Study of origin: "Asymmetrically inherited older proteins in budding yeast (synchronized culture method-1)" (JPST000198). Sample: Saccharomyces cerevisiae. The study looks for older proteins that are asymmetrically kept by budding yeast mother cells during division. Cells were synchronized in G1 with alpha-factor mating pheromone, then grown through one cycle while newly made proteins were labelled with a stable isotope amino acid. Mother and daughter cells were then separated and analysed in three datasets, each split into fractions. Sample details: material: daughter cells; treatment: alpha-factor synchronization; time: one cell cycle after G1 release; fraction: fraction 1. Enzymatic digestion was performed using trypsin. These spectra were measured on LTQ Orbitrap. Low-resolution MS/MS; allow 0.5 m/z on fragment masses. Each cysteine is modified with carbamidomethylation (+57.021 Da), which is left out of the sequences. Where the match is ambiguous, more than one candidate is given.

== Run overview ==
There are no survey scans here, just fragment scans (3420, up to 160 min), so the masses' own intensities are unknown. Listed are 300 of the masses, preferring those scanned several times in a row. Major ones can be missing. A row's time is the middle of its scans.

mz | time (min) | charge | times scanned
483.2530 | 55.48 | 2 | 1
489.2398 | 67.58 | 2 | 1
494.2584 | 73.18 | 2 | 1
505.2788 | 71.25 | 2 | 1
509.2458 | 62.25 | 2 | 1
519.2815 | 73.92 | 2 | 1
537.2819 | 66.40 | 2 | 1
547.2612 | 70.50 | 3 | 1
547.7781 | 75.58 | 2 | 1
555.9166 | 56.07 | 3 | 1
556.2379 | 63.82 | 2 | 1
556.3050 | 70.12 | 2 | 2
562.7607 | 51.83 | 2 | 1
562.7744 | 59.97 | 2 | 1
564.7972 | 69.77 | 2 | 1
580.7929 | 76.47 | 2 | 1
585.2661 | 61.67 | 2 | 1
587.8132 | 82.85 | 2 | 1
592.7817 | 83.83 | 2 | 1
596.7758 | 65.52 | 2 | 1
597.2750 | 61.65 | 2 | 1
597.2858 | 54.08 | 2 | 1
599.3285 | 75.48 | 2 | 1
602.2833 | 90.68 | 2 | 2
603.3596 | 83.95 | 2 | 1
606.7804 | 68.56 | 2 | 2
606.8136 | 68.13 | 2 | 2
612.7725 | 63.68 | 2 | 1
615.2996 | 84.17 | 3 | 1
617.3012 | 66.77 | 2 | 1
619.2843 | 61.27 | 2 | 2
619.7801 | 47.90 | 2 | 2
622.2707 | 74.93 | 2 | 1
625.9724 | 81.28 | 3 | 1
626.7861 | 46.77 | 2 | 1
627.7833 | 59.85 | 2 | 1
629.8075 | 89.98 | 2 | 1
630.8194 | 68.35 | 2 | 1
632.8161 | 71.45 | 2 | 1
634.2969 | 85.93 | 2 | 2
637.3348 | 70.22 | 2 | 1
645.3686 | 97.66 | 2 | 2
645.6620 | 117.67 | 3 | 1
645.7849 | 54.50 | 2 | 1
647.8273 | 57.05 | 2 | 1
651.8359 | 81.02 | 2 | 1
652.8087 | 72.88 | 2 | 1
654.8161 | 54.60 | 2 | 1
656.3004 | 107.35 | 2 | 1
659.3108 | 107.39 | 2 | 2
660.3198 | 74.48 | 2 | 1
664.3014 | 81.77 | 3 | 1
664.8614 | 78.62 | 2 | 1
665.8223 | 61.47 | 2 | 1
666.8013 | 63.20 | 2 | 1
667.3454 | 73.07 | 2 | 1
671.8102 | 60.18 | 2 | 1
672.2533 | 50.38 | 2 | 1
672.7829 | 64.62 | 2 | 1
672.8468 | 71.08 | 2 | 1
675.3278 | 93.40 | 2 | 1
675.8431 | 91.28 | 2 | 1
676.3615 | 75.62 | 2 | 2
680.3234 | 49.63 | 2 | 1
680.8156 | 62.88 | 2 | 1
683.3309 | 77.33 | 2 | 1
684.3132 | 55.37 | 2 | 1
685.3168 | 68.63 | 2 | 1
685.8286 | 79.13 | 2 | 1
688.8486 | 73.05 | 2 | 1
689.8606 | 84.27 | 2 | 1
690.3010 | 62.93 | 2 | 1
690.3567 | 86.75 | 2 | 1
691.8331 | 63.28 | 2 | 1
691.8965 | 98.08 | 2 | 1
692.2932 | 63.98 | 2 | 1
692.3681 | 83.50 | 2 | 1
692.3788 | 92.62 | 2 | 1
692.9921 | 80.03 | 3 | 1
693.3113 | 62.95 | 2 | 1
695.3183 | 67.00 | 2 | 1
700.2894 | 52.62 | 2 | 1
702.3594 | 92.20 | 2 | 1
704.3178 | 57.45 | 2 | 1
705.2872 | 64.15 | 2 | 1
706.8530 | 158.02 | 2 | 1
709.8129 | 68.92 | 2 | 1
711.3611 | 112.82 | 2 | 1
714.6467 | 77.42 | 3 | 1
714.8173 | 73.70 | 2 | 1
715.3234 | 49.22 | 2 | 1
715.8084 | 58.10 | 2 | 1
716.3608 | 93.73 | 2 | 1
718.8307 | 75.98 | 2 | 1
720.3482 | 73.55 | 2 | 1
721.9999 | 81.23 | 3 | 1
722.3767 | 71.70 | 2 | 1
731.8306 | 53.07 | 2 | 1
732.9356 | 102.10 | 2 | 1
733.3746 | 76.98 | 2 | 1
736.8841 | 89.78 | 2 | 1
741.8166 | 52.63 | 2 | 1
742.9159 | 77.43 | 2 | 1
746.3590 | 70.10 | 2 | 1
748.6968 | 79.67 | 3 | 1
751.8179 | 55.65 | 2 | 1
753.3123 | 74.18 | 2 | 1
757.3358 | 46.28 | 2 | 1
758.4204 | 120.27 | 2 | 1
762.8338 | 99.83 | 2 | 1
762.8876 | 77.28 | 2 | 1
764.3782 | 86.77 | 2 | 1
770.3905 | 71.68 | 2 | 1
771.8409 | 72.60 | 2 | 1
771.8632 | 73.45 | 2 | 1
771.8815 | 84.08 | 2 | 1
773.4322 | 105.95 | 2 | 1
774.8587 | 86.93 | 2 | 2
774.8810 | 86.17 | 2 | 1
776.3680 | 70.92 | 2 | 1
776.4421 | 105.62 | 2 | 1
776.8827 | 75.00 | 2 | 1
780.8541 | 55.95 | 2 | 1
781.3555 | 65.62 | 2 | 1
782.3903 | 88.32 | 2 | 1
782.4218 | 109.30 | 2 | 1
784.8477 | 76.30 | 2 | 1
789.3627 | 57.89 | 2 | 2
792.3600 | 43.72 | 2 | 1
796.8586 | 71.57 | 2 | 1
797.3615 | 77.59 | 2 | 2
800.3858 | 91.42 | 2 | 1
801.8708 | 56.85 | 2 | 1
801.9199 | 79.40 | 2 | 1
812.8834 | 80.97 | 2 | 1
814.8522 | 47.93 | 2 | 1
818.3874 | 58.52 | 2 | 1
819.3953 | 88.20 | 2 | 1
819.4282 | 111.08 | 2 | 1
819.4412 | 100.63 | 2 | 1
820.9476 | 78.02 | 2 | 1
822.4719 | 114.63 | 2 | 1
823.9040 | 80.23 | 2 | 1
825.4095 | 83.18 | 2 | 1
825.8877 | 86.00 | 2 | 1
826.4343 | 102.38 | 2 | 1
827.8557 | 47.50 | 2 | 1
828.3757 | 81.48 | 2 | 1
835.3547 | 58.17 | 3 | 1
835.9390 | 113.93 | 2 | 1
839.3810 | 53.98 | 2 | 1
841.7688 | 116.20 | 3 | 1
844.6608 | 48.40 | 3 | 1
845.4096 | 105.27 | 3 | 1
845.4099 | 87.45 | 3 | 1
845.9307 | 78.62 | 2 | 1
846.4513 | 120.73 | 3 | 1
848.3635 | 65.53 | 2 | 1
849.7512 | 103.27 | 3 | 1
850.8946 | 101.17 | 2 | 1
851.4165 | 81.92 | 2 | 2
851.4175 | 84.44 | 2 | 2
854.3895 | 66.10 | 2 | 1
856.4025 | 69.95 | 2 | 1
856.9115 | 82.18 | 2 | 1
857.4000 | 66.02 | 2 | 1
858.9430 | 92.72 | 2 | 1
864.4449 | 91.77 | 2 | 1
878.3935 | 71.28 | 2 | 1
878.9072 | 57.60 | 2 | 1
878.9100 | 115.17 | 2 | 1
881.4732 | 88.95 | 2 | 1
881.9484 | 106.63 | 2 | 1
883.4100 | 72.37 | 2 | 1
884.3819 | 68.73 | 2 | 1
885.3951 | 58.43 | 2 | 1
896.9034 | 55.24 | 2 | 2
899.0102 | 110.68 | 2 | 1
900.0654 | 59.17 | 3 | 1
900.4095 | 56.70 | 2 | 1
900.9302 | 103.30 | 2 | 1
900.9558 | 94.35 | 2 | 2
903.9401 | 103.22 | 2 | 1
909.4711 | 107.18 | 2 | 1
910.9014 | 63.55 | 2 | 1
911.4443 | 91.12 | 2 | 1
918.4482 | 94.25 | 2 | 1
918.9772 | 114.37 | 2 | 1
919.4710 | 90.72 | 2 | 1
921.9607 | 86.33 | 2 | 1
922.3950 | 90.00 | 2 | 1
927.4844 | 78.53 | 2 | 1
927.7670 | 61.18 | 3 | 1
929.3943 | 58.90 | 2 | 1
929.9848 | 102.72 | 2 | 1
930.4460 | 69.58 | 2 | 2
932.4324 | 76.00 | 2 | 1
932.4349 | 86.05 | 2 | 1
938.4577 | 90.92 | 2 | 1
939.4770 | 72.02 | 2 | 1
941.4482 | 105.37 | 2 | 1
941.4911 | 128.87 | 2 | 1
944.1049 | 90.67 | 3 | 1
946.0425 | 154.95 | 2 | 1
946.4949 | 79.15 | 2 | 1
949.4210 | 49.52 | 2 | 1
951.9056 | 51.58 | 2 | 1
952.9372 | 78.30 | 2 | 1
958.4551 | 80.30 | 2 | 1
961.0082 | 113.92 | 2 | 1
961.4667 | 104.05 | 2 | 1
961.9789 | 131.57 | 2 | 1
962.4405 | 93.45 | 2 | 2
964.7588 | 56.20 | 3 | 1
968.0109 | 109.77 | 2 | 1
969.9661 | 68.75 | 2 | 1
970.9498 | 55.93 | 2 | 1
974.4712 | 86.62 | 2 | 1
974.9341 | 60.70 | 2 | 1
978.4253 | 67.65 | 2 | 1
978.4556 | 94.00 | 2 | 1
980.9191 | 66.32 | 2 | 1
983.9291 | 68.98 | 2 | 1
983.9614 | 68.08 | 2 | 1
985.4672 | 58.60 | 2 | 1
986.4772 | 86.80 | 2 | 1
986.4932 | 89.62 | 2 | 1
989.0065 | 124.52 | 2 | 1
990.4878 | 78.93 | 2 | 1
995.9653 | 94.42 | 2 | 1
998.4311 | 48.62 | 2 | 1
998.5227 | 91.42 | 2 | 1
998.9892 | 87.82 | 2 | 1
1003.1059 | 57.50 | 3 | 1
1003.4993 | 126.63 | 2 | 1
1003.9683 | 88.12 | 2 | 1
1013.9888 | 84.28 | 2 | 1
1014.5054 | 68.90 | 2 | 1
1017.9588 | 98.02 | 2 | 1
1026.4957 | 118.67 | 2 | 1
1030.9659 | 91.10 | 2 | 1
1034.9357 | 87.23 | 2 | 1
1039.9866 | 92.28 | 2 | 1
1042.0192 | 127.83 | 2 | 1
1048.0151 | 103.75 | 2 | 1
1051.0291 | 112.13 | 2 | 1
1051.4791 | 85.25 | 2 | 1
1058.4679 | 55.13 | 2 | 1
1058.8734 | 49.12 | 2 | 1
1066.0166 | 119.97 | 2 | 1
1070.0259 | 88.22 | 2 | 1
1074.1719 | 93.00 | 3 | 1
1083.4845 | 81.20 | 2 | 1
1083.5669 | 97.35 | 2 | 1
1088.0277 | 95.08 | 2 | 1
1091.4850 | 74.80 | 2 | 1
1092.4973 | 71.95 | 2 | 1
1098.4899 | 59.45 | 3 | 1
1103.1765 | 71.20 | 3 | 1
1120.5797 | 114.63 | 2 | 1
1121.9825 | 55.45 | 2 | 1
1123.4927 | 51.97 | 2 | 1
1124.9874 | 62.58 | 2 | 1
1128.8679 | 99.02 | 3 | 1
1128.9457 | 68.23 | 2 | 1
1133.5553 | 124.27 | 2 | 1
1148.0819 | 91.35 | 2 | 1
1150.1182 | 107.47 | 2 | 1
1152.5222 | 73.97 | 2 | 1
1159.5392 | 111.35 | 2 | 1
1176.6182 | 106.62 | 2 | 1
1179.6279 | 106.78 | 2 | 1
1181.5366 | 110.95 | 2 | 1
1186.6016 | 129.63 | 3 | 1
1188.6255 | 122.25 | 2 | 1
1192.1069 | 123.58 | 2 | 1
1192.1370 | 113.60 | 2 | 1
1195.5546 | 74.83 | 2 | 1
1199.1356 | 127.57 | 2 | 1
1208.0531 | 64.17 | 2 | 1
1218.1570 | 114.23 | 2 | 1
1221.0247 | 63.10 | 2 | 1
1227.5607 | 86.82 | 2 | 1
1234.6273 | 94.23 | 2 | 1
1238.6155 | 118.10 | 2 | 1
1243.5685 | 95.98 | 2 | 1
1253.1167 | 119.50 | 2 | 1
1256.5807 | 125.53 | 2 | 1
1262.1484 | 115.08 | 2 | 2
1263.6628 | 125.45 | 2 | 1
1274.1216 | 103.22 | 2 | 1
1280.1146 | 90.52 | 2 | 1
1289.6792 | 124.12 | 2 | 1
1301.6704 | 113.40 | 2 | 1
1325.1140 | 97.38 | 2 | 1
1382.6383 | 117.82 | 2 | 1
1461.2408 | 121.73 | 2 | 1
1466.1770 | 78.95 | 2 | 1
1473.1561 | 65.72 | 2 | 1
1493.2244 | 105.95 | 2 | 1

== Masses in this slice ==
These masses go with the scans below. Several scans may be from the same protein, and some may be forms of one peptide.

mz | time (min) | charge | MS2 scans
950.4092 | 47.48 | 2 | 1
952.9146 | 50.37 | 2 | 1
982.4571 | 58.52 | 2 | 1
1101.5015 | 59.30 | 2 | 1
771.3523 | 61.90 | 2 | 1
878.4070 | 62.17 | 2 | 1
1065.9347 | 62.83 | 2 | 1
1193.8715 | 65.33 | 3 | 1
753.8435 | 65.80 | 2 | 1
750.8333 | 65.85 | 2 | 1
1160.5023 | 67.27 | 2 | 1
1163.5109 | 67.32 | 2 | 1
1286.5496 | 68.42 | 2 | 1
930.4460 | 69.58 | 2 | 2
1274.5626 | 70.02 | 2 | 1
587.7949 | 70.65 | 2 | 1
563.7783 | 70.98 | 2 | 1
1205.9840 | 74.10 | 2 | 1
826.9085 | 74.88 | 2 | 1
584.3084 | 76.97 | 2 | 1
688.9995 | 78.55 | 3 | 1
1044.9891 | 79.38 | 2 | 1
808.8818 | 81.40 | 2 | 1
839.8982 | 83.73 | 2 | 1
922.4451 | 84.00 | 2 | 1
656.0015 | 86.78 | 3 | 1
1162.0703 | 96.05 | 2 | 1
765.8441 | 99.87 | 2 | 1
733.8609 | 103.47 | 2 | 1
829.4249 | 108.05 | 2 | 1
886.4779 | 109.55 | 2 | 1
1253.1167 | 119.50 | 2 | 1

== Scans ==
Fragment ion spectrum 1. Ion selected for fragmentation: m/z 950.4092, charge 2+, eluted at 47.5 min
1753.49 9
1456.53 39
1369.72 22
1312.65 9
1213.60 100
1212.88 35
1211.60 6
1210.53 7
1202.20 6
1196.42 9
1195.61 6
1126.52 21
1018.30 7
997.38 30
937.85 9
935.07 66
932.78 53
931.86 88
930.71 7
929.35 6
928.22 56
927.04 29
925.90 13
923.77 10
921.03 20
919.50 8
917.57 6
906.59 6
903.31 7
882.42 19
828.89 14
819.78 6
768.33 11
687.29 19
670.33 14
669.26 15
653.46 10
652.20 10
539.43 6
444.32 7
Assignments:
y5: 539.43
y6 +N: 653.46
y7 +D: 768.33
y8 +N: 882.42
y9 +D: 997.38
y10 +E: 1126.52
y11 +S: 1213.60
y12 +V: 1312.65
y13 +G: 1369.72
y14 +S: 1456.53
y16 2+ +AE: 828.89
b4: 444.32
b7 +SGV: 687.29
b9 +SE: 903.31
b10 +D: 1018.30
y11-H2O: 1195.61
y11-NH3: 1196.42
y16-H2O 2+: 819.78
b7-H2O: 669.26
Proposed peptides:
1. NEAESGVSEDNDNGSLEK[+6.0201] [0.99]
Source protein: Peroxisomal membrane protein PEX30 (PEX30, Q06169)

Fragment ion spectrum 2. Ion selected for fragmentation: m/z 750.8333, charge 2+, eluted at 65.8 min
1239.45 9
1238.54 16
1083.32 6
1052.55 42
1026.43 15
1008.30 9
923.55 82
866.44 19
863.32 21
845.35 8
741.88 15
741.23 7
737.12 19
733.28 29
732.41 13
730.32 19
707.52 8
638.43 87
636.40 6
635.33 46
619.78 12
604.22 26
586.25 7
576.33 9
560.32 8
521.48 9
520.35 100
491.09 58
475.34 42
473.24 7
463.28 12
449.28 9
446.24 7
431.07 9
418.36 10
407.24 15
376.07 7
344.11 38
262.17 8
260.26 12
Assignments:
y2 +SR: 262.17
y4 +GV: 418.36
y5 +G: 475.34
y6 +Y: 638.43
y8 +LD: 866.44
y9 +G: 923.55
y10 +E: 1052.55
y12 +GE: 1238.54
y12 2+: 619.78
b4: 449.28
b6 +EG: 635.33
b8 +LD: 863.32
b9 +Y: 1026.43
b10 +G: 1083.32
b4-H2O: 431.07
b5-H2O: 560.32
b7-H2O: 730.32
b8-H2O: 845.35
b9-H2O: 1008.30
precursor-H2O 2+: 741.88
b6 13C: 636.40
Proposed peptides:
1. FDGEEGLDYGGVSR [0.99]
Source protein: E3 ubiquitin-protein ligase RSP5 (RSP5, P39940)

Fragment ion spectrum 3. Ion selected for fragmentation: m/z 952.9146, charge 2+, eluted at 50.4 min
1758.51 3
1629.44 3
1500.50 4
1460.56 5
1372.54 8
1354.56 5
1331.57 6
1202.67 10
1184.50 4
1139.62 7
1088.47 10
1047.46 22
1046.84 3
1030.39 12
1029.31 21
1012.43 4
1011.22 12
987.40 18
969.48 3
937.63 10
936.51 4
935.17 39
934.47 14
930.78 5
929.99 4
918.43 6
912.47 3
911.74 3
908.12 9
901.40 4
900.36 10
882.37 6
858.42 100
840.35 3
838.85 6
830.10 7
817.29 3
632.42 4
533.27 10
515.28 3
Assignments:
y4: 533.27
y5 +V: 632.42
y7 +PE: 858.42
y8 +E: 987.40
y9 +T: 1088.47
y10 +N: 1202.67
y11 +E: 1331.57
y12 +E: 1460.56
y14 2+ +SE: 838.85
b7: 817.29
b8 +T: 918.43
b9 +E: 1047.46
b12 +PEV: 1372.54
b13 +Q: 1500.50
y4-H2O: 515.28
y7-H2O: 840.35
y8-H2O: 969.48
y10-H2O: 1184.50
b8-H2O: 900.36
b9-H2O: 1029.31
b12-H2O: 1354.56
Proposed peptides:
1. EVSEEENTEPEVQEEK [0.99]
Source protein: Eukaryotic translation initiation factor 3 subunit A (RPG1, P38249)

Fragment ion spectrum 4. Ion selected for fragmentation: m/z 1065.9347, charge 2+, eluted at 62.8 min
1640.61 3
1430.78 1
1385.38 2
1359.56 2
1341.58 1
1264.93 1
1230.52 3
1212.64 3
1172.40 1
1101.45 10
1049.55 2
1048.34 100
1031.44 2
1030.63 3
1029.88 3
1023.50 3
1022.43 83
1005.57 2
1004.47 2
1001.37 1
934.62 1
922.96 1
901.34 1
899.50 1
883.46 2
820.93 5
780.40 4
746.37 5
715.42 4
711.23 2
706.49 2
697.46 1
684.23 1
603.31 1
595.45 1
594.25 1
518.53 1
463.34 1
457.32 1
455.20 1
Assignments:
y6: 746.37
y9 +PEE: 1101.45
y10 +E: 1230.52
y14: 1640.61
y14 2+: 820.93
y10-H2O: 1212.64
b8-H2O: 883.46
Proposed peptides:
1. METEPLAEEPEEPEDDDR [0.90]
Source protein: Pre-tRNA-processing protein PTA1 (PTA1, Q01329)

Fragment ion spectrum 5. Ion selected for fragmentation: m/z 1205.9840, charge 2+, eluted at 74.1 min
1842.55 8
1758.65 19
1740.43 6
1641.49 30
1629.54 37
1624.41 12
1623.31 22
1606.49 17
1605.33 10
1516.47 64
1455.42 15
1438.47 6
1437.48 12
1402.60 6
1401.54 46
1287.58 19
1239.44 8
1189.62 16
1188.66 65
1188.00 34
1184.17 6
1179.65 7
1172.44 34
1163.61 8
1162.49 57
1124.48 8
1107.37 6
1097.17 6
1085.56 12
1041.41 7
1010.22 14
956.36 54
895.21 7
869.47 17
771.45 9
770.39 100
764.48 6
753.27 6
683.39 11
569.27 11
Assignments:
y4: 569.27
y5 +N: 683.39
y6 +S: 770.39
y7 +V: 869.47
y8 +S: 956.36
y9 +E: 1085.56
y10 +S: 1172.44
y11 +D: 1287.58
y12 +N: 1401.54
y13 +D: 1516.47
y14 +L: 1629.54
y15 +E: 1758.65
y17 2+ +CY: 1041.41
b7: 895.21
b8 +D: 1010.22
b9 +N: 1124.48
b10 +D: 1239.44
b12 +SE: 1455.42
b14 +SV: 1641.49
b16 +SN: 1842.55
y6-NH3: 753.27
y18-H2O 2+: 1097.17
b6-H2O: 764.48
b9-NH3: 1107.37
b12-H2O: 1437.48
y6 13C: 771.45
y12 13C: 1402.60
Proposed peptides:
1. LSECYELDNDSESVSNCFDK [0.99]
Source protein: mRNA 3'-end-processing protein RNA14 (RNA14, P25298)

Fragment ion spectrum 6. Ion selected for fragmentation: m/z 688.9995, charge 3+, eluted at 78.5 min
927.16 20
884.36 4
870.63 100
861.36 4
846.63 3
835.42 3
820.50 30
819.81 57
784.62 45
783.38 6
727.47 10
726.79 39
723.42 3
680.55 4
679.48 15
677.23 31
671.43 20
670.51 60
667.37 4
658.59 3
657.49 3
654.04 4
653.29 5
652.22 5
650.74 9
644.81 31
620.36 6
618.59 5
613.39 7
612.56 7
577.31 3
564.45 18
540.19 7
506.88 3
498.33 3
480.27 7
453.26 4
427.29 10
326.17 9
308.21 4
Assignments:
y5: 620.36
y6 +Y: 783.38
y7 +T: 884.36
y8 2+ +K: 506.88
y9 2+ +D: 564.45
y11 2+ +PD: 670.51
y12 2+ +L: 726.79
y13 2+ +D: 784.62
y14 2+ +A: 819.81
y15 2+ +T: 870.63
y16 2+ +L: 927.16
y17 3+ +P: 650.74
b3 +DPL: 326.17
b4 +T: 427.29
b5 +A: 498.33
b13 2+: 723.42
b15 2+ +MD: 846.63
b3-H2O: 308.21
b5-H2O: 480.27
Proposed peptides:
1. DPLTADLPDDKTYMDNIK [0.99]
Source protein: Phenylalanine--tRNA ligase alpha subunit (FRS2, P15625)

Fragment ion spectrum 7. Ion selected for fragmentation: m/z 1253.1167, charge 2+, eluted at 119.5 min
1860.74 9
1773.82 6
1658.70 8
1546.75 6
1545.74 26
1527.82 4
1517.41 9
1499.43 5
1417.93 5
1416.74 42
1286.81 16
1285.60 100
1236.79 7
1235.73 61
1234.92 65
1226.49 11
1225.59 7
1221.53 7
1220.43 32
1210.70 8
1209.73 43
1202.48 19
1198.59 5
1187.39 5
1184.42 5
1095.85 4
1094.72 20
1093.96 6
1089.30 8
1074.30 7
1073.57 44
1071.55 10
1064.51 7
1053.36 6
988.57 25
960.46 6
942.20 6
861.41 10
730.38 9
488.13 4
Assignments:
y9: 988.57
y12 +PTV: 1285.60
y13 +M: 1416.74
y14 +E: 1545.74
y15 +I: 1658.70
y16 +D: 1773.82
y17 +S: 1860.74
y20 2+ +PST: 1073.57
b9: 960.46
b10 +E: 1089.30
b11 +M: 1220.43
b14 +PTV: 1517.41
y14-H2O: 1527.82
y20-H2O 2+: 1064.51
b9-H2O: 942.20
b10-H2O: 1071.55
b11-H2O: 1202.48
b14-H2O: 1499.43
b11 13C: 1221.53
y13 13C: 1417.93
y14 13C: 1546.75
Proposed peptides:
1. ETEPSTSDIEMPTVSQLLETLGK [0.90]
Source protein: Eukaryotic initiation factor 4F subunit p130 (TIF4632, P39936)

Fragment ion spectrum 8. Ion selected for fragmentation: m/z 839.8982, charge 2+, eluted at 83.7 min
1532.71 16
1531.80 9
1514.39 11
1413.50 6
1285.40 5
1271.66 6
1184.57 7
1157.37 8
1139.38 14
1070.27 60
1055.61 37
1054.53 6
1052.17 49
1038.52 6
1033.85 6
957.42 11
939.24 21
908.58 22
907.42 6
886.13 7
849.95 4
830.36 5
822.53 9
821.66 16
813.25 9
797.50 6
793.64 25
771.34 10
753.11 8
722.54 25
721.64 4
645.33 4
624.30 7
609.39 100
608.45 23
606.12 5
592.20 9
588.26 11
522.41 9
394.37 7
Assignments:
y3 +QLK[+6.0201]: 394.37
y4 +Q: 522.41
y5 +S: 609.39
y6 +I: 722.54
y7 +A: 793.64
y8 +D: 908.58
y9 +F: 1055.61
y10 +E: 1184.57
y11 +S: 1271.66
b5: 624.30
b6 +F: 771.34
b8 +DA: 957.42
b12: 1413.50
y9-NH3: 1038.52
y13-H2O: 1531.80
y13-NH3: 1532.71
b5-H2O: 606.12
b10-H2O: 1139.38
Proposed peptides:
1. EYDSEFDAISQQLK[+6.0201] [0.99]
Source protein: Uncharacterized glycosyl hydrolase YBR056W (YBR056W, P38081)

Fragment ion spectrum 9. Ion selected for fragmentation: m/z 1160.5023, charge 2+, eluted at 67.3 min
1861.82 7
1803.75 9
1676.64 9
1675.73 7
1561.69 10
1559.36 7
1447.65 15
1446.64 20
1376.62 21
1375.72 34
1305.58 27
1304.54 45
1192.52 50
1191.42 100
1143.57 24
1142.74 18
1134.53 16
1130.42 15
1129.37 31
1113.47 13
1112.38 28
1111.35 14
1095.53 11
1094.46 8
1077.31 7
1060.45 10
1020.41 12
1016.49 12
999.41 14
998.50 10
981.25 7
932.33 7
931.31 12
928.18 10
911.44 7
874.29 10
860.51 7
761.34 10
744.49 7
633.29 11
Assignments:
y5: 633.29
y6 +Q: 761.34
y7 +V: 860.51
y8 +C: 1020.41
y9 +N: 1134.53
y10 +G: 1191.42
y11 +I: 1304.54
y12 +A: 1375.72
y13 +A: 1446.64
y14 +D: 1561.69
y15 +N: 1675.73
y17 +GA: 1803.75
y20 2+ +EEG: 1060.45
b9: 874.29
b11 +AA: 1016.49
b12 +I: 1129.37
y6-NH3: 744.49
b10-NH3: 928.18
b11-H2O: 998.50
b11-NH3: 999.41
b12-H2O: 1111.35
b12-NH3: 1112.38
b12-NH3 13C: 1113.47
b12 13C: 1130.42
y10 13C: 1192.52
y11 13C: 1305.58
y12 13C: 1376.62
y13 13C: 1447.65
Proposed peptides:
1. SNEEGGANDAAIGNCVQDEEKL [0.99]
Source protein: Late secretory pathway protein AVL9 (AVL9, Q12500)

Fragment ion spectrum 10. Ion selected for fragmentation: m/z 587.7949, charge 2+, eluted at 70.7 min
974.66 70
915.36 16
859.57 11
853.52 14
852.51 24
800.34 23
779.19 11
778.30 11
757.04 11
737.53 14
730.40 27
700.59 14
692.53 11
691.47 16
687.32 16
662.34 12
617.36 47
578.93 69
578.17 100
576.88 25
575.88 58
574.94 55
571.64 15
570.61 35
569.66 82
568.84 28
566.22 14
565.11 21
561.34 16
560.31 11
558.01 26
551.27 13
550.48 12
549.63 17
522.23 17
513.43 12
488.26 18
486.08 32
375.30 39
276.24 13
Assignments:
y3 +DLK: 375.30
y4 +I: 488.26
y5 +E: 617.36
y6 +I: 730.40
y7 +E: 859.57
y8 +D: 974.66
b6: 687.32
b7 +I: 800.34
b8 +D: 915.36
Proposed peptides:
1. AEDEIEIDLK [0.99]
Source protein: Nucleolar protein 13 (NOP13, P53883)

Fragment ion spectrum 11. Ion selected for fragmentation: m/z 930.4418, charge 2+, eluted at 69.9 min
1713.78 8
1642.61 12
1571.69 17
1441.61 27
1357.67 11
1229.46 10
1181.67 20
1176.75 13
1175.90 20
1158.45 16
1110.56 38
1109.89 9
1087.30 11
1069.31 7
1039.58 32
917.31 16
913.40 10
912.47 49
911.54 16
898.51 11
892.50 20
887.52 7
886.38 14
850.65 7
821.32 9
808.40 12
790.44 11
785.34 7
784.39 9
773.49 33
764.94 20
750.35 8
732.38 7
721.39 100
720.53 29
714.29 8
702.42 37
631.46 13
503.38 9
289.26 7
Assignments:
y9: 892.50
y10 +M[+15.9949]: 1039.58
y11 +A: 1110.56
y12 +A: 1181.67
y14 +PY: 1441.61
y14 2+: 721.39
y15 2+ +S: 764.94
y16 2+ +S: 808.40
b7: 750.35
b8 +A: 821.32
b7-H2O: 732.38
Proposed peptides:
1. DESSPYAAM[+15.9949]LAAQDVAAK[+6.0201] [0.90]
Source protein: Small ribosomal subunit protein uS11A (RPS14A, P06367) (or a close relative)

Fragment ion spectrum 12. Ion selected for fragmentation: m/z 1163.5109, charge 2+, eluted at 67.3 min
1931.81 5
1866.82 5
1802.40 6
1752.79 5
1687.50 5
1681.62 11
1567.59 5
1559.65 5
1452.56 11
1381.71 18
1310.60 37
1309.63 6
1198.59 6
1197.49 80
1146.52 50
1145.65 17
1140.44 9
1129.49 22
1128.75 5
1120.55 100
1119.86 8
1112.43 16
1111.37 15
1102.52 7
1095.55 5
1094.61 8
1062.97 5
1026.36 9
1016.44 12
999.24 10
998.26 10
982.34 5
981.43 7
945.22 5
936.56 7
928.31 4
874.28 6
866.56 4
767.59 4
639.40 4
Compared with scan 9, this peptide measures about 6.02 Da heavier. The peaks in common include that scan's b9, b11 and b12. Moved by the same mass: scan 9's y5 to 639.40, y7 to 866.56, y8 to 1026.36, y9 to 1140.44, y10 to 1197.49.
Assignments:
y5: 639.40
y7 +VQ: 866.56
y8 +C: 1026.36
y9 +N: 1140.44
y10 +G: 1197.49
y11 +I: 1310.60
y12 +A: 1381.71
y13 +A: 1452.56
y14 +D: 1567.59
y15 +N: 1681.62
y16 +A: 1752.79
y18 +GG: 1866.82
y20 2+ +EE: 1062.97
y21 2+ +N: 1119.86
b9: 874.28
b10 +A: 945.22
b11 +A: 1016.44
b12 +I: 1129.49
b16: 1559.65
b17 +Q: 1687.50
b19 +DE: 1931.81
b10-NH3: 928.31
b11-NH3: 999.24
b12-H2O: 1111.37
b12-NH3: 1112.43
b11-H2O or y19 2+: 998.26
y10 13C: 1198.59
Proposed peptides:
1. SNEEGGANDAAIGNCVQDEEK[+6.0201]L [0.99]
Source protein: Late secretory pathway protein AVL9 (AVL9, Q12500)

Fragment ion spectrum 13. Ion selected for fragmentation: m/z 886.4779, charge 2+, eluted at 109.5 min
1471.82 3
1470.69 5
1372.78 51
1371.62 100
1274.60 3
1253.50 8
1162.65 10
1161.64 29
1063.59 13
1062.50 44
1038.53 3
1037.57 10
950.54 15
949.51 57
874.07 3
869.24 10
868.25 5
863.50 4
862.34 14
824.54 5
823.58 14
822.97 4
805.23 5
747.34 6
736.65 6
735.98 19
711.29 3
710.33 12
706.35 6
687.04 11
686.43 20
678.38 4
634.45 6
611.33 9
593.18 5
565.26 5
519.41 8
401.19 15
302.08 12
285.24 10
Assignments:
y5: 519.41
y6 +D: 634.45
y7 +I: 747.34
y8 +D: 862.34
y9 +S: 949.51
y10 +I: 1062.50
y11 +V: 1161.64
y12 +I: 1274.60
y13 +P: 1371.62
y13 2+: 686.43
y14 +V: 1470.69
y14 2+: 735.98
b2 +WD: 302.08
b3 +V: 401.19
b5 +PI: 611.33
b6 +V: 710.33
b7 +I: 823.58
b11: 1253.50
b5-H2O: 593.18
b6 13C: 711.29
b7 13C: 824.54
y8 13C: 863.50
y9 13C: 950.54
y10 13C: 1063.59
y11 13C: 1162.65
y13 13C: 1372.78
y14 13C: 1471.82
Proposed peptides:
1. WDVPIVISDIDGTITK [0.99]
Source protein: Phosphatidic acid phosphohydrolase 1 (PAH1, P32567)

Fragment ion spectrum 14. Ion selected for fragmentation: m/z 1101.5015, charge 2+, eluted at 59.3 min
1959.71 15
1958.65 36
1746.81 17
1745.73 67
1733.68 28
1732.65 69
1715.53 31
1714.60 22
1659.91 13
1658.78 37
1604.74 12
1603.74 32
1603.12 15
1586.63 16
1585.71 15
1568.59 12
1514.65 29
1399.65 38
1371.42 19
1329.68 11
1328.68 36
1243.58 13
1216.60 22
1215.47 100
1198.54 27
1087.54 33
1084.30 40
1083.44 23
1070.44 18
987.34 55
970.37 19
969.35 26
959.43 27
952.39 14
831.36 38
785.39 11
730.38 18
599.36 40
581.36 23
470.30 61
Assignments:
y4: 470.30
y5 +E: 599.36
y6 +M: 730.38
y7 +T: 831.36
y8 +Q: 959.43
y9 +Q: 1087.54
y10 +Q: 1215.47
y11 +I: 1328.68
y12 +A: 1399.65
y13 +D: 1514.65
y15 +GS: 1658.78
y16 +S: 1745.73
b10: 987.34
b12 +QQ: 1243.58
b13 +Q: 1371.42
b15 +TM: 1603.74
b16 +E: 1732.65
b18 +PE: 1958.65
y5-H2O: 581.36
y9-NH3: 1070.44
y10-NH3: 1198.54
b8-H2O: 785.39
b10-H2O: 969.35
b15-H2O: 1585.71
b16-H2O: 1714.60
y10 13C: 1216.60
y11 13C: 1329.68
b15 13C: 1604.74
y15 13C: 1659.91
b16 13C: 1733.68
y16 13C: 1746.81
b18 13C: 1959.71
Proposed peptides:
1. NDQVSGSDAIQQQTMEPEPK [0.99]
Source protein: Protein HBT1 (HBT1, Q07653)

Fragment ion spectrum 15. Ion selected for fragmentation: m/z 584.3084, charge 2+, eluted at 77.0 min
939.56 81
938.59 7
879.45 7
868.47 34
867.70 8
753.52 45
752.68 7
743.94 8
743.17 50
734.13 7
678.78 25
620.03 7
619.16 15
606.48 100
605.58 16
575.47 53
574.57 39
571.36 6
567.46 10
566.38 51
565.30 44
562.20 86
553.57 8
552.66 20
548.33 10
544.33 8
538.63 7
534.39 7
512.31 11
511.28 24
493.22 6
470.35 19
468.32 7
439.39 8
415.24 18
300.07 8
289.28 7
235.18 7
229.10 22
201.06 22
Assignments:
y5: 606.48
y6 +F: 753.52
y7 +D: 868.47
y8 +A: 939.56
y8 2+: 470.35
b2 +DI: 229.10
b3 +A: 300.07
b4 +D: 415.24
b5 +F: 562.20
b5-H2O: 544.33
a2: 201.06
precursor-H2O 2+: 575.47
Proposed peptides:
1. DIADFPTLNR[+6.0201] [0.85]
2. other [0.15]
Source protein: Mitochondrial inner membrane i-AAA protease supercomplex subunit MGR1 (MGR1, P25573)

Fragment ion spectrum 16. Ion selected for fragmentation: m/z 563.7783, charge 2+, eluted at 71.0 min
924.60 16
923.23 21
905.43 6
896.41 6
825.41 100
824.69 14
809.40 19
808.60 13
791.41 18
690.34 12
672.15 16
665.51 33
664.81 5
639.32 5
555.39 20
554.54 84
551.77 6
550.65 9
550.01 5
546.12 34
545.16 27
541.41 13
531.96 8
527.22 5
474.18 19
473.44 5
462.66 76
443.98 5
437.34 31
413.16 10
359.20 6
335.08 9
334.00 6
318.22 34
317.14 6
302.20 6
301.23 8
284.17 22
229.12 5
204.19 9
Assignments:
y4: 437.34
y5 +I: 550.65
y6 +D: 665.51
y7 +C: 825.41
y8 +V: 924.60
y8 2+: 462.66
b3 +DSV: 302.20
b6 +CDI: 690.34
b3-H2O: 284.17
precursor-H2O 2+: 554.54
Proposed peptides:
1. DSVCDILNGK[+6.0201] [0.99]
Source protein: Phospho-2-dehydro-3-deoxyheptonate aldolase, phenylalanine-inhibited (ARO3, P14843)

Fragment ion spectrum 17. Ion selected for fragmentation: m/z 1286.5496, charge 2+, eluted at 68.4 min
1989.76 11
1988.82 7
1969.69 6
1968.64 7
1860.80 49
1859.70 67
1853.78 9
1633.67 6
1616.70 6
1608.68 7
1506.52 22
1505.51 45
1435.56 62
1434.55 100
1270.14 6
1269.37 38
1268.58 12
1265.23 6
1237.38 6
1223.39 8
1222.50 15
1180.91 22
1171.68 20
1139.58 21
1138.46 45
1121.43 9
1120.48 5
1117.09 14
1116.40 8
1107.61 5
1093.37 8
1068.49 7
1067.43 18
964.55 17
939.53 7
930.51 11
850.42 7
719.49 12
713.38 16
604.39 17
Assignments:
y4: 604.39
y5 +D: 719.49
y6 +M: 850.42
y7 +N: 964.55
y8 +E: 1093.37
y9 +E: 1222.50
y11 +PD: 1434.55
y12 +A: 1505.51
y13 +Q: 1633.67
y15 +PE: 1859.70
y15 2+: 930.51
y16 +E: 1988.82
y19 2+ +GGE: 1116.40
y20 2+ +Q: 1180.91
y21 2+ +L: 1237.38
b7: 713.38
b9 +PE: 939.53
b10 +Q: 1067.43
b11 +A: 1138.46
b15: 1608.68
b17 +NM: 1853.78
b18 +D: 1968.64
y13-NH3: 1616.70
y19-H2O 2+: 1107.61
y20-H2O 2+: 1171.68
b11-H2O: 1120.48
b11-NH3: 1121.43
b10 13C: 1068.49
b11 13C: 1139.58
y9 13C: 1223.39
y11 13C: 1435.56
y12 13C: 1506.52
y15 13C: 1860.80
b18 13C: 1969.69
y16 13C: 1989.76
Proposed peptides:
1. VLQGGEEPEQAPDEENMDWQDR [0.99]
Source protein: Type 2A phosphatase-associated protein 42 (TAP42, Q04372)

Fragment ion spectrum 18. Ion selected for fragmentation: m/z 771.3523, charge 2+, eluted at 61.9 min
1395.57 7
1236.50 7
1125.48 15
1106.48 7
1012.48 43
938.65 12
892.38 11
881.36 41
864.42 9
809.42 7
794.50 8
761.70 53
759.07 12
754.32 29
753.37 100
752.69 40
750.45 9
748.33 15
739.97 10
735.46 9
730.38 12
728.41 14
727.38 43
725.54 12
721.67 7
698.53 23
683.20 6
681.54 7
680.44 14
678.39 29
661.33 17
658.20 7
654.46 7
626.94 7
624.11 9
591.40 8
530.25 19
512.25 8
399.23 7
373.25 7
Assignments:
y6: 680.44
y7 +N: 794.50
y8 +S: 881.36
y9 +M: 1012.48
y10 +L: 1125.48
b5: 530.25
b6 +M: 661.33
b7 +S: 748.33
b10 +NED: 1106.48
b13 +STT: 1395.57
y8-NH3: 864.42
y12-H2O 2+: 654.46
b4-H2O: 399.23
b5-H2O: 512.25
b7-H2O: 730.38
y6 13C: 681.54
Proposed peptides:
1. DTSLLMSNEDSTTK [0.99]
Source protein: Dilute domain-containing protein YPR089W (YPR089W, O13585)

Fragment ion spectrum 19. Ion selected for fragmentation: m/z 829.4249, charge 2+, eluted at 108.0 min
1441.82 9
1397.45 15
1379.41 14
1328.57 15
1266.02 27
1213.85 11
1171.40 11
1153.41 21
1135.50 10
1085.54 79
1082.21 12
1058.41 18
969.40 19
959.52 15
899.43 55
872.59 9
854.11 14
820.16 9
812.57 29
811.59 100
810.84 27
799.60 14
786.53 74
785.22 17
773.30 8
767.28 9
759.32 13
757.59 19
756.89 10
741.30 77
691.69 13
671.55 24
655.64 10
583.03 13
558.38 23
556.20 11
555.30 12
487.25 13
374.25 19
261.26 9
Assignments:
y3 +GGK: 261.26
y4 +L: 374.25
y5 +L: 487.25
y6 +A: 558.38
y7 +L: 671.55
y8 +D: 786.53
y9 +L: 899.43
y10 +W: 1085.54
y11 +Q: 1213.85
y12 +D: 1328.57
b6: 759.32
b7 +L: 872.59
b10 +DLA: 1171.40
b12 +LL: 1397.45
b5-H2O: 555.30
b6-H2O: 741.30
b8-H2O: 969.40
b10-H2O: 1153.41
Proposed peptides:
1. EEADQWLDLALLGGK [0.99]
Source protein: eRF1 methyltransferase catalytic subunit MTQ2 (MTQ2, Q03920)

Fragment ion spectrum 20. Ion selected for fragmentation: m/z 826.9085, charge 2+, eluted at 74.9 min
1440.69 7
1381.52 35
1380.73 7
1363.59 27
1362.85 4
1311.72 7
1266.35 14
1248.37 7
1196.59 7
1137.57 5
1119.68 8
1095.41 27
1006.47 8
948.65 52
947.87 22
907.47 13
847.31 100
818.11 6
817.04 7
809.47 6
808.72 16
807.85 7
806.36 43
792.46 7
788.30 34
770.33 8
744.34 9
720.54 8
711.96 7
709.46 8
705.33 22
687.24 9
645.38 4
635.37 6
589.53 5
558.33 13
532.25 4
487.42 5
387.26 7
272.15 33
Assignments:
y5: 635.37
y7 +PD: 847.31
y8 +T: 948.65
y9 +F: 1095.41
y10 +T: 1196.59
y11 +D: 1311.72
y12 +E: 1440.69
y13 2+ +V: 770.33
b5: 558.33
b6 +F: 705.33
b7 +T: 806.36
y12-H2O 2+: 711.96
b6-H2O: 687.24
b7-H2O: 788.30
Proposed peptides:
1. IVEDTFTPDLEDPR[+6.0201] [0.99]
Source protein: Pre-rRNA-processing protein ESF1 (ESF1, Q06344)

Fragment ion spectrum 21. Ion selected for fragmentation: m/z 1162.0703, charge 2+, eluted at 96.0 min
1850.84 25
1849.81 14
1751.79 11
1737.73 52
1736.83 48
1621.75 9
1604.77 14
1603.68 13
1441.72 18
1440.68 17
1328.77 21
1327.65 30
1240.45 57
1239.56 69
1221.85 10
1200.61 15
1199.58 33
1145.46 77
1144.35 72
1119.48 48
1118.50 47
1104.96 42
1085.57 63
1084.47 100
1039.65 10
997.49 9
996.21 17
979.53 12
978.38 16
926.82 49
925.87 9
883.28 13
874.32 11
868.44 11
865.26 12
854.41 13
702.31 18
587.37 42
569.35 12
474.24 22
Assignments:
y4: 474.24
y5 +L: 587.37
y8 +TAD: 874.32
y10 +PL: 1084.47
y11 +D: 1199.58
y12 +K: 1327.65
y13 +I: 1440.68
y16 2+ +TFY: 926.82
y19 2+ +LQD: 1104.96
b7: 883.28
b10 +IKD: 1239.56
b14: 1621.75
b15 +D: 1736.83
b16 +L: 1849.81
y5-H2O: 569.35
b7-H2O: 865.26
b8-H2O: 978.38
b14-NH3: 1604.77
y6 or b6-H2O: 702.31
y14 or b14-H2O: 1603.68
b8-H2O 13C: 979.53
y10 13C: 1085.57
y11 13C: 1200.61
b10 13C: 1240.45
y12 13C: 1328.77
y13 13C: 1441.72
b15 13C: 1737.73
Proposed peptides:
1. DLQDTFYIKDPLTADLPDDK [0.99]
Source protein: Phenylalanine--tRNA ligase alpha subunit (FRS2, P15625)

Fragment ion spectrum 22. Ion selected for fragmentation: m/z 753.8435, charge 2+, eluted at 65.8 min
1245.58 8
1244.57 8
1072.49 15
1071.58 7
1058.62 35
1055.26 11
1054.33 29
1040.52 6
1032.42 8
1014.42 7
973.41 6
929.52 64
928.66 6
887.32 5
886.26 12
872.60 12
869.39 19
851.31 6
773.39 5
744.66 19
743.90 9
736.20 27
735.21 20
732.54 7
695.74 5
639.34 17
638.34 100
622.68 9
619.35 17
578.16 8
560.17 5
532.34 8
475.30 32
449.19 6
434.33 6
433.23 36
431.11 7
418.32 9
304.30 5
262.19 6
Relative to scan 2, this peptide measures about 6.02 Da heavier. The peaks in common include that scan's b4. Shifted by that mass, divided by the ion's charge: that scan's y8 to 872.60, y9 to 929.52, y10 to 1058.62, y12 to 1244.57, y12 2+ to 622.68.
Assignments:
y8: 872.60
y9 +G: 929.52
y10 +E: 1058.62
y12 +GE: 1244.57
y12 2+: 622.68
b4: 449.19
b5 +E: 578.16
y10-H2O: 1040.52
b4-H2O: 431.11
b5-H2O: 560.17
precursor-H2O 2+: 744.66
y12 13C: 1245.58
Proposed peptides:
1. FDGEEGLDYGGVSR[+6.0201] [0.80]
2. other [0.20]
Source protein: E3 ubiquitin-protein ligase RSP5 (RSP5, P39940), if the peptide is right

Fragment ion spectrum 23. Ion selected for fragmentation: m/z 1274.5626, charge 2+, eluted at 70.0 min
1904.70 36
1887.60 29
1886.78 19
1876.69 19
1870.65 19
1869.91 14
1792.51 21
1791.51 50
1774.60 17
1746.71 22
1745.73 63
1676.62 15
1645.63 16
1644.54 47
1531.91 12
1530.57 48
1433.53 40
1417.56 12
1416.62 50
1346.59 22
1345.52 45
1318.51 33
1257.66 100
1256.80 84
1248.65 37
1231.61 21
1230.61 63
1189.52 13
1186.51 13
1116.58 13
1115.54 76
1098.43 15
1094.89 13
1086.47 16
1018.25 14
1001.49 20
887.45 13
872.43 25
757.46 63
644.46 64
Assignments:
y6: 644.46
y7 +I: 757.46
y8 +D: 872.43
y9 +E: 1001.49
y10 +N: 1115.54
y11 +D: 1230.61
y12 +D: 1345.52
y13 +A: 1416.62
y14 +N: 1530.57
y15 +N: 1644.54
y16 +T: 1745.73
y22 2+: 1189.52
b10: 1018.25
b13 +NAD: 1318.51
b14 +D: 1433.53
b16 +NE: 1676.62
b17 +D: 1791.51
b18 +I: 1904.70
y10-NH3: 1098.43
b9-NH3: 887.45
b12-NH3: 1186.51
b17-NH3: 1774.60
b18-H2O: 1886.78
b18-NH3: 1887.60
y17 or a18: 1876.69
y10 13C: 1116.58
y11 13C: 1231.61
y12 13C: 1346.59
y13 13C: 1417.56
y15 13C: 1645.63
y16 13C: 1746.71
b17 13C: 1792.51
Proposed peptides:
1. LGGSENNMTNNADDNEDIGNLVNK [0.99]
Source protein: Pre-rRNA-processing protein ESF1 (ESF1, Q06344)

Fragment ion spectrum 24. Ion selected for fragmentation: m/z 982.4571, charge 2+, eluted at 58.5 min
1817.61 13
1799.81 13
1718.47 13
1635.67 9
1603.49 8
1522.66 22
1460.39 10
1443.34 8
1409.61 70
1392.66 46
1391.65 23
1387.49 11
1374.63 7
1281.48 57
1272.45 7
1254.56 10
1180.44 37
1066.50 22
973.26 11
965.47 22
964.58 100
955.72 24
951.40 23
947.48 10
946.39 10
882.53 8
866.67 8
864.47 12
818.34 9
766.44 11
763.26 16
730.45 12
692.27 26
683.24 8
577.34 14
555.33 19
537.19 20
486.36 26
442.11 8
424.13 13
Assignments:
y5: 577.34
y6 +D: 692.27
y7 +A: 763.26
y8 +T: 864.47
y9 +S: 951.40
y10 +D: 1066.50
y11 +N: 1180.44
y12 +T: 1281.48
y13 +Q: 1409.61
y14 +I: 1522.66
y15 +L: 1635.67
y15 2+: 818.34
y16 2+ +Q: 882.53
b4: 442.11
b5 +I: 555.33
b6 +Q: 683.24
b12: 1272.45
b13 +D: 1387.49
b15 +SE: 1603.49
b16 +D: 1718.47
b17 +V: 1817.61
y13-H2O: 1391.65
y13-NH3: 1392.66
b4-H2O: 424.13
b5-H2O: 537.19
b7-H2O: 766.44
b12-H2O: 1254.56
b17-H2O: 1799.81
precursor-H2O 2+: 973.26
Proposed peptides:
1. EAQLIQTNDSTADSEDVK [0.99]
Source protein: Cytoplasmic export protein 1 (CEX1, Q12453)

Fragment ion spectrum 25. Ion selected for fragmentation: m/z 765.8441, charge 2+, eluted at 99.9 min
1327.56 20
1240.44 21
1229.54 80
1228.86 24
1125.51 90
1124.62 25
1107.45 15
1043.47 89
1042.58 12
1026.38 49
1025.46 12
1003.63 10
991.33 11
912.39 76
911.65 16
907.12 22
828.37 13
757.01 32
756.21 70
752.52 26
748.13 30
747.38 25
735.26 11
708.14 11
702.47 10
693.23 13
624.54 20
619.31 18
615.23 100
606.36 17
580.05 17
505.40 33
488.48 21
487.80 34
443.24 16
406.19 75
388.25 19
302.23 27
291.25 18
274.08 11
Assignments:
y6: 624.54
y7 +Q: 752.52
y8 +C: 912.39
y9 +M: 1043.47
y10 +W: 1229.54
y10 2+: 615.23
b2 +DW: 302.23
b4 +WM: 619.31
b6 +CQ: 907.12
y9-H2O: 1025.46
a2: 274.08
y6-H2O or y10-H2O 2+: 606.36
Proposed peptides:
1. DWWMCQLVDSGK[+6.0201] [0.99]
Source protein: Actin cytoskeleton-regulatory complex protein SLA1 (SLA1, P32790)

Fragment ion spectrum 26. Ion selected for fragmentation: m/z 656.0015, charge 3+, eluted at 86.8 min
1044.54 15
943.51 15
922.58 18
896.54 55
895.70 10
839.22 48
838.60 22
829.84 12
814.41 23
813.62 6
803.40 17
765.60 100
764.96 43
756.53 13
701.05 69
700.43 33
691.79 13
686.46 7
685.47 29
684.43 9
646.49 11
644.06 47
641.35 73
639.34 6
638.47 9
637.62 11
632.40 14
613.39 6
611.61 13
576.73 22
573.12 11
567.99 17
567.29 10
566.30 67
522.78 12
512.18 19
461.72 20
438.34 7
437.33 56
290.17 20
Assignments: nothing assigned
Proposed peptides: unassigned

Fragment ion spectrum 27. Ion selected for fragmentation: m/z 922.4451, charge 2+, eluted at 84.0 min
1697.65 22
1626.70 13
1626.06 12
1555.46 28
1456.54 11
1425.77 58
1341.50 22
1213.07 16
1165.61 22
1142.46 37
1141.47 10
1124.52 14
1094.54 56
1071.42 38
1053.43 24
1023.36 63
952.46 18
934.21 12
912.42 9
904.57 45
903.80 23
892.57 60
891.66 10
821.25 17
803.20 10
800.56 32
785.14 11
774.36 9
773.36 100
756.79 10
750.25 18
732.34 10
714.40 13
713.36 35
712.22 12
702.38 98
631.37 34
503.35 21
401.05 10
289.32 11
Against scan 11, the neutral mass is about 15.99 Da lighter. Shared peaks include that scan's b7, b8 and y9. Moved by the same mass, divided by the ion's charge: scan 11's y10 to 1023.36, y11 to 1094.54, y12 to 1165.61, y14 to 1425.77, y14 2+ to 713.36.
Assignments:
y9: 892.57
y10 +M: 1023.36
y11 +A: 1094.54
y12 +A: 1165.61
y14 +PY: 1425.77
y14 2+: 713.36
y15 2+ +S: 756.79
y16 2+ +S: 800.56
b7: 750.25
b8 +A: 821.25
b9 +M: 952.46
y10-H2O 2+: 503.35
b4-H2O: 401.05
b7-H2O: 732.34
b8-H2O: 803.20
b9-H2O: 934.21
Proposed peptides:
1. DESSPYAAMLAAQDVAAK[+6.0201] [0.90]
Source protein: Small ribosomal subunit protein uS11A (RPS14A, P06367) (or a close relative)

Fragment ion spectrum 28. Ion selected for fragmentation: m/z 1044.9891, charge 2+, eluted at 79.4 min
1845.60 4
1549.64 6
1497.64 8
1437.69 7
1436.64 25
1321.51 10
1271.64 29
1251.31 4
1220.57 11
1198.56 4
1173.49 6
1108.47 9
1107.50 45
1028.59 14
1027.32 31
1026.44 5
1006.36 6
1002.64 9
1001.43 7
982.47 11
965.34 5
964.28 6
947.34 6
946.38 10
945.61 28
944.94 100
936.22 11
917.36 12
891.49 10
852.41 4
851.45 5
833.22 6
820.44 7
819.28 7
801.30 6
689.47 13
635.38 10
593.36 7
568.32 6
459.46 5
Assignments:
y6: 689.47
y8 +AM: 891.49
y9 +D: 1006.36
y10 +T: 1107.50
y11 +I: 1220.57
y12 +T: 1321.51
y13 +D: 1436.64
y14 +I: 1549.64
y18 2+: 944.94
b10: 982.47
b12 +TD: 1198.56
y18-H2O 2+: 936.22
b7-H2O: 635.38
b9-H2O: 851.45
y10 13C: 1108.47
y13 13C: 1437.69
Proposed peptides:
1. EAPAGNIDTITDAMTESQPK [0.99]
Source protein: Sister chromatid cohesion protein 1 (MCD1, Q12158)

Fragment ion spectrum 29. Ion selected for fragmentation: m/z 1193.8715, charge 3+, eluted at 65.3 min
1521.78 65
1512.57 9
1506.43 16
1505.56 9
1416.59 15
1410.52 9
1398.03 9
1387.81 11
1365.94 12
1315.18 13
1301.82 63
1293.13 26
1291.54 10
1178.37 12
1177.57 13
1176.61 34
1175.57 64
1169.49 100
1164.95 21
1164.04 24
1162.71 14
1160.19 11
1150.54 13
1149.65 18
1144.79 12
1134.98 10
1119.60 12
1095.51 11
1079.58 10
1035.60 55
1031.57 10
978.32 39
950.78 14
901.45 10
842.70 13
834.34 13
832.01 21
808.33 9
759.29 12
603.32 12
Assignments:
y18 2+: 1031.57
y19 2+ +Q: 1095.51
y23 2+: 1301.82
y24 2+ +Q: 1365.94
y27 2+ +PSQ: 1521.78
b8: 978.32
Proposed peptides:
1. MDYQPSQQPDSLQNQGFQQQQEQQQGTVEGK [0.60]
2. other [0.40]
Source protein: SNF1 protein kinase subunit beta-3 (GAL83, Q04739), if the peptide is right

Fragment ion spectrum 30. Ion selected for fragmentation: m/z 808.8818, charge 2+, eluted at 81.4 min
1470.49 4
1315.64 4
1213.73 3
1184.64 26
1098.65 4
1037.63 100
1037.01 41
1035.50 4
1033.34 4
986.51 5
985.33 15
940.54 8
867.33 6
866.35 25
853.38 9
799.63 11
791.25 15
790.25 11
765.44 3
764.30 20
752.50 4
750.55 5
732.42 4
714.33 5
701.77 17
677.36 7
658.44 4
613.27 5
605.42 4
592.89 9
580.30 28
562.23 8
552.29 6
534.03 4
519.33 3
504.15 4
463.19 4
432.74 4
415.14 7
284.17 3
Assignments:
y9: 940.54
y10 +P: 1037.63
y10 2+: 519.33
y11 +F: 1184.64
y11 2+: 592.89
y12 +M: 1315.64
y12 2+: 658.44
y13 2+ +S: 701.77
b5: 580.30
b6 +P: 677.36
y7-H2O: 752.50
b3-H2O: 284.17
b4-H2O: 415.14
b5-H2O: 562.23
precursor-H2O 2+: 799.63
Proposed peptides:
1. DVSMFPGLSNDSDVK[+6.0201] [0.90]
Source protein: Periodic tryptophan protein 1 (PWP1, P21304)

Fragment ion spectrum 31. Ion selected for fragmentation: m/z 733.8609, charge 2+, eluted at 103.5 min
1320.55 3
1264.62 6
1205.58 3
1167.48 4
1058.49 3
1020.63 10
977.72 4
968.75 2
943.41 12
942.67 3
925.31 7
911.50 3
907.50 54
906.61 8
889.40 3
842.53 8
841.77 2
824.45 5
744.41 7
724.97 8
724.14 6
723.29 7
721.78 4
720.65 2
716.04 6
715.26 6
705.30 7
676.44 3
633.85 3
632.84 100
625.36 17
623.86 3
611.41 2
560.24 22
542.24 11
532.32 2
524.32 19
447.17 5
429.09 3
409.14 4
Assignments:
y6: 744.41
y7 +Y: 907.50
y8 +I: 1020.63
y9 +F: 1167.48
y10 +P: 1264.62
y10 2+: 632.84
y11 2+ +S: 676.44
b4: 447.17
b5 +I: 560.24
b6 +Y: 723.29
y7-H2O: 889.40
b4-H2O: 429.09
b5-H2O: 542.24
b6-H2O: 705.30
a5: 532.32
precursor-H2O 2+: 724.97
Proposed peptides:
1. DSPFIYLTDFDK[+6.0201] [0.99]
Source protein: Transcriptional regulatory protein LGE1 (LGE1, Q02796)

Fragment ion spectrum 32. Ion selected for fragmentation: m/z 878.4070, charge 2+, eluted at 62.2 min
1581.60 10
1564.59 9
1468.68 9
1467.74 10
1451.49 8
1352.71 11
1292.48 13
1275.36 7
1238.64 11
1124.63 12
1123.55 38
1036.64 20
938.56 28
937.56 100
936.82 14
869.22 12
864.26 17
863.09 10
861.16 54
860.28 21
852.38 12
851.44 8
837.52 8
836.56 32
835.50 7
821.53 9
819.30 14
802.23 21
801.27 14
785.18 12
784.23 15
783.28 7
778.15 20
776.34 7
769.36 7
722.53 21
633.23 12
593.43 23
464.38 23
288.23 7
Assignments: nothing assigned
Proposed peptides: none found

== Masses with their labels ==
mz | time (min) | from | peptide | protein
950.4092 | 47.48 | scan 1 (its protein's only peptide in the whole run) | NEAESGVSEDNDNGSLEK[+6.0201] | PEX30 (rests on one peptide)
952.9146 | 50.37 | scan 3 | EVSEEENTEPEVQEEK | RPG1
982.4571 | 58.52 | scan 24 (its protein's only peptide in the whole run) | EAQLIQTNDSTADSEDVK | CEX1 (rests on one peptide)
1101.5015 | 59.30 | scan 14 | NDQVSGSDAIQQQTMEPEPK | HBT1
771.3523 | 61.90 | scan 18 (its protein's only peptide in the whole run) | DTSLLMSNEDSTTK | YPR089W (rests on one peptide)
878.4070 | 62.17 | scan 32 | unassigned | -
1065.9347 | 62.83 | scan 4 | METEPLAEEPEEPEDDDR | PTA1
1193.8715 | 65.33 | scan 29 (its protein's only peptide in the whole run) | MDYQPSQQPDSLQNQGFQQQQEQQQGTVEGK (uncertain) | GAL83, if the peptide is right (rests on one peptide)
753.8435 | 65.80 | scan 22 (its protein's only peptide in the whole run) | FDGEEGLDYGGVSR[+6.0201] (uncertain) | RSP5, if the peptide is right (rests on one peptide)
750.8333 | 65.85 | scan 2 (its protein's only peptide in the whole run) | FDGEEGLDYGGVSR | RSP5 (rests on one peptide)
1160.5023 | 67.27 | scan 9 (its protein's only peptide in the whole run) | SNEEGGANDAAIGNCVQDEEKL | AVL9 (rests on one peptide)
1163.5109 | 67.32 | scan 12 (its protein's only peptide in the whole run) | SNEEGGANDAAIGNCVQDEEK[+6.0201]L | AVL9 (rests on one peptide)
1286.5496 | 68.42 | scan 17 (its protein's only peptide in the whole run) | VLQGGEEPEQAPDEENMDWQDR | TAP42 (rests on one peptide)
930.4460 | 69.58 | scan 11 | DESSPYAAM[+15.9949]LAAQDVAAK[+6.0201] | RPS14A (or a close relative)
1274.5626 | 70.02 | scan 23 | LGGSENNMTNNADDNEDIGNLVNK | ESF1
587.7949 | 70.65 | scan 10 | AEDEIEIDLK | NOP13
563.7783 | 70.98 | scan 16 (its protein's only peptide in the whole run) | DSVCDILNGK[+6.0201] | ARO3 (rests on one peptide)
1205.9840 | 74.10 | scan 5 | LSECYELDNDSESVSNCFDK | RNA14
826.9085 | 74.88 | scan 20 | IVEDTFTPDLEDPR[+6.0201] | ESF1
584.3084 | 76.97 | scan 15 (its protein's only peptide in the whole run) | DIADFPTLNR[+6.0201] | MGR1 (rests on one peptide)
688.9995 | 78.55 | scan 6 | DPLTADLPDDKTYMDNIK | FRS2
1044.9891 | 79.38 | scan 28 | EAPAGNIDTITDAMTESQPK | MCD1
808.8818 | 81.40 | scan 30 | DVSMFPGLSNDSDVK[+6.0201] | PWP1
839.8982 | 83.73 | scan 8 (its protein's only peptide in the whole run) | EYDSEFDAISQQLK[+6.0201] | YBR056W (rests on one peptide)
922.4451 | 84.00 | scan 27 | DESSPYAAMLAAQDVAAK[+6.0201] | RPS14A (or a close relative)
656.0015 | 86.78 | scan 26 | unassigned | -
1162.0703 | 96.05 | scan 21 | DLQDTFYIKDPLTADLPDDK | FRS2
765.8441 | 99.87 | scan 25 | DWWMCQLVDSGK[+6.0201] | SLA1
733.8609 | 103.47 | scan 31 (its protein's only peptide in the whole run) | DSPFIYLTDFDK[+6.0201] | LGE1 (rests on one peptide)
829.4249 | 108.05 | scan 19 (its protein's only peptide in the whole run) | EEADQWLDLALLGGK | MTQ2 (rests on one peptide)
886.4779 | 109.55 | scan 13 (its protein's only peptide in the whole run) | WDVPIVISDIDGTITK | PAH1 (rests on one peptide)
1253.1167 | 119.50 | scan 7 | ETEPSTSDIEMPTVSQLLETLGK | TIF4632

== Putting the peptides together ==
- Scans 6 and 21: 2 peptides of Phenylalanine--tRNA ligase alpha subunit (FRS2, P15625). These scans cover residues 275-301 of its 503 residues.
- Scans 20 and 23: 2 peptides of Pre-rRNA-processing protein ESF1 (ESF1, Q06344). These scans cover residues 536-549 and 592-615 of its 628 residues.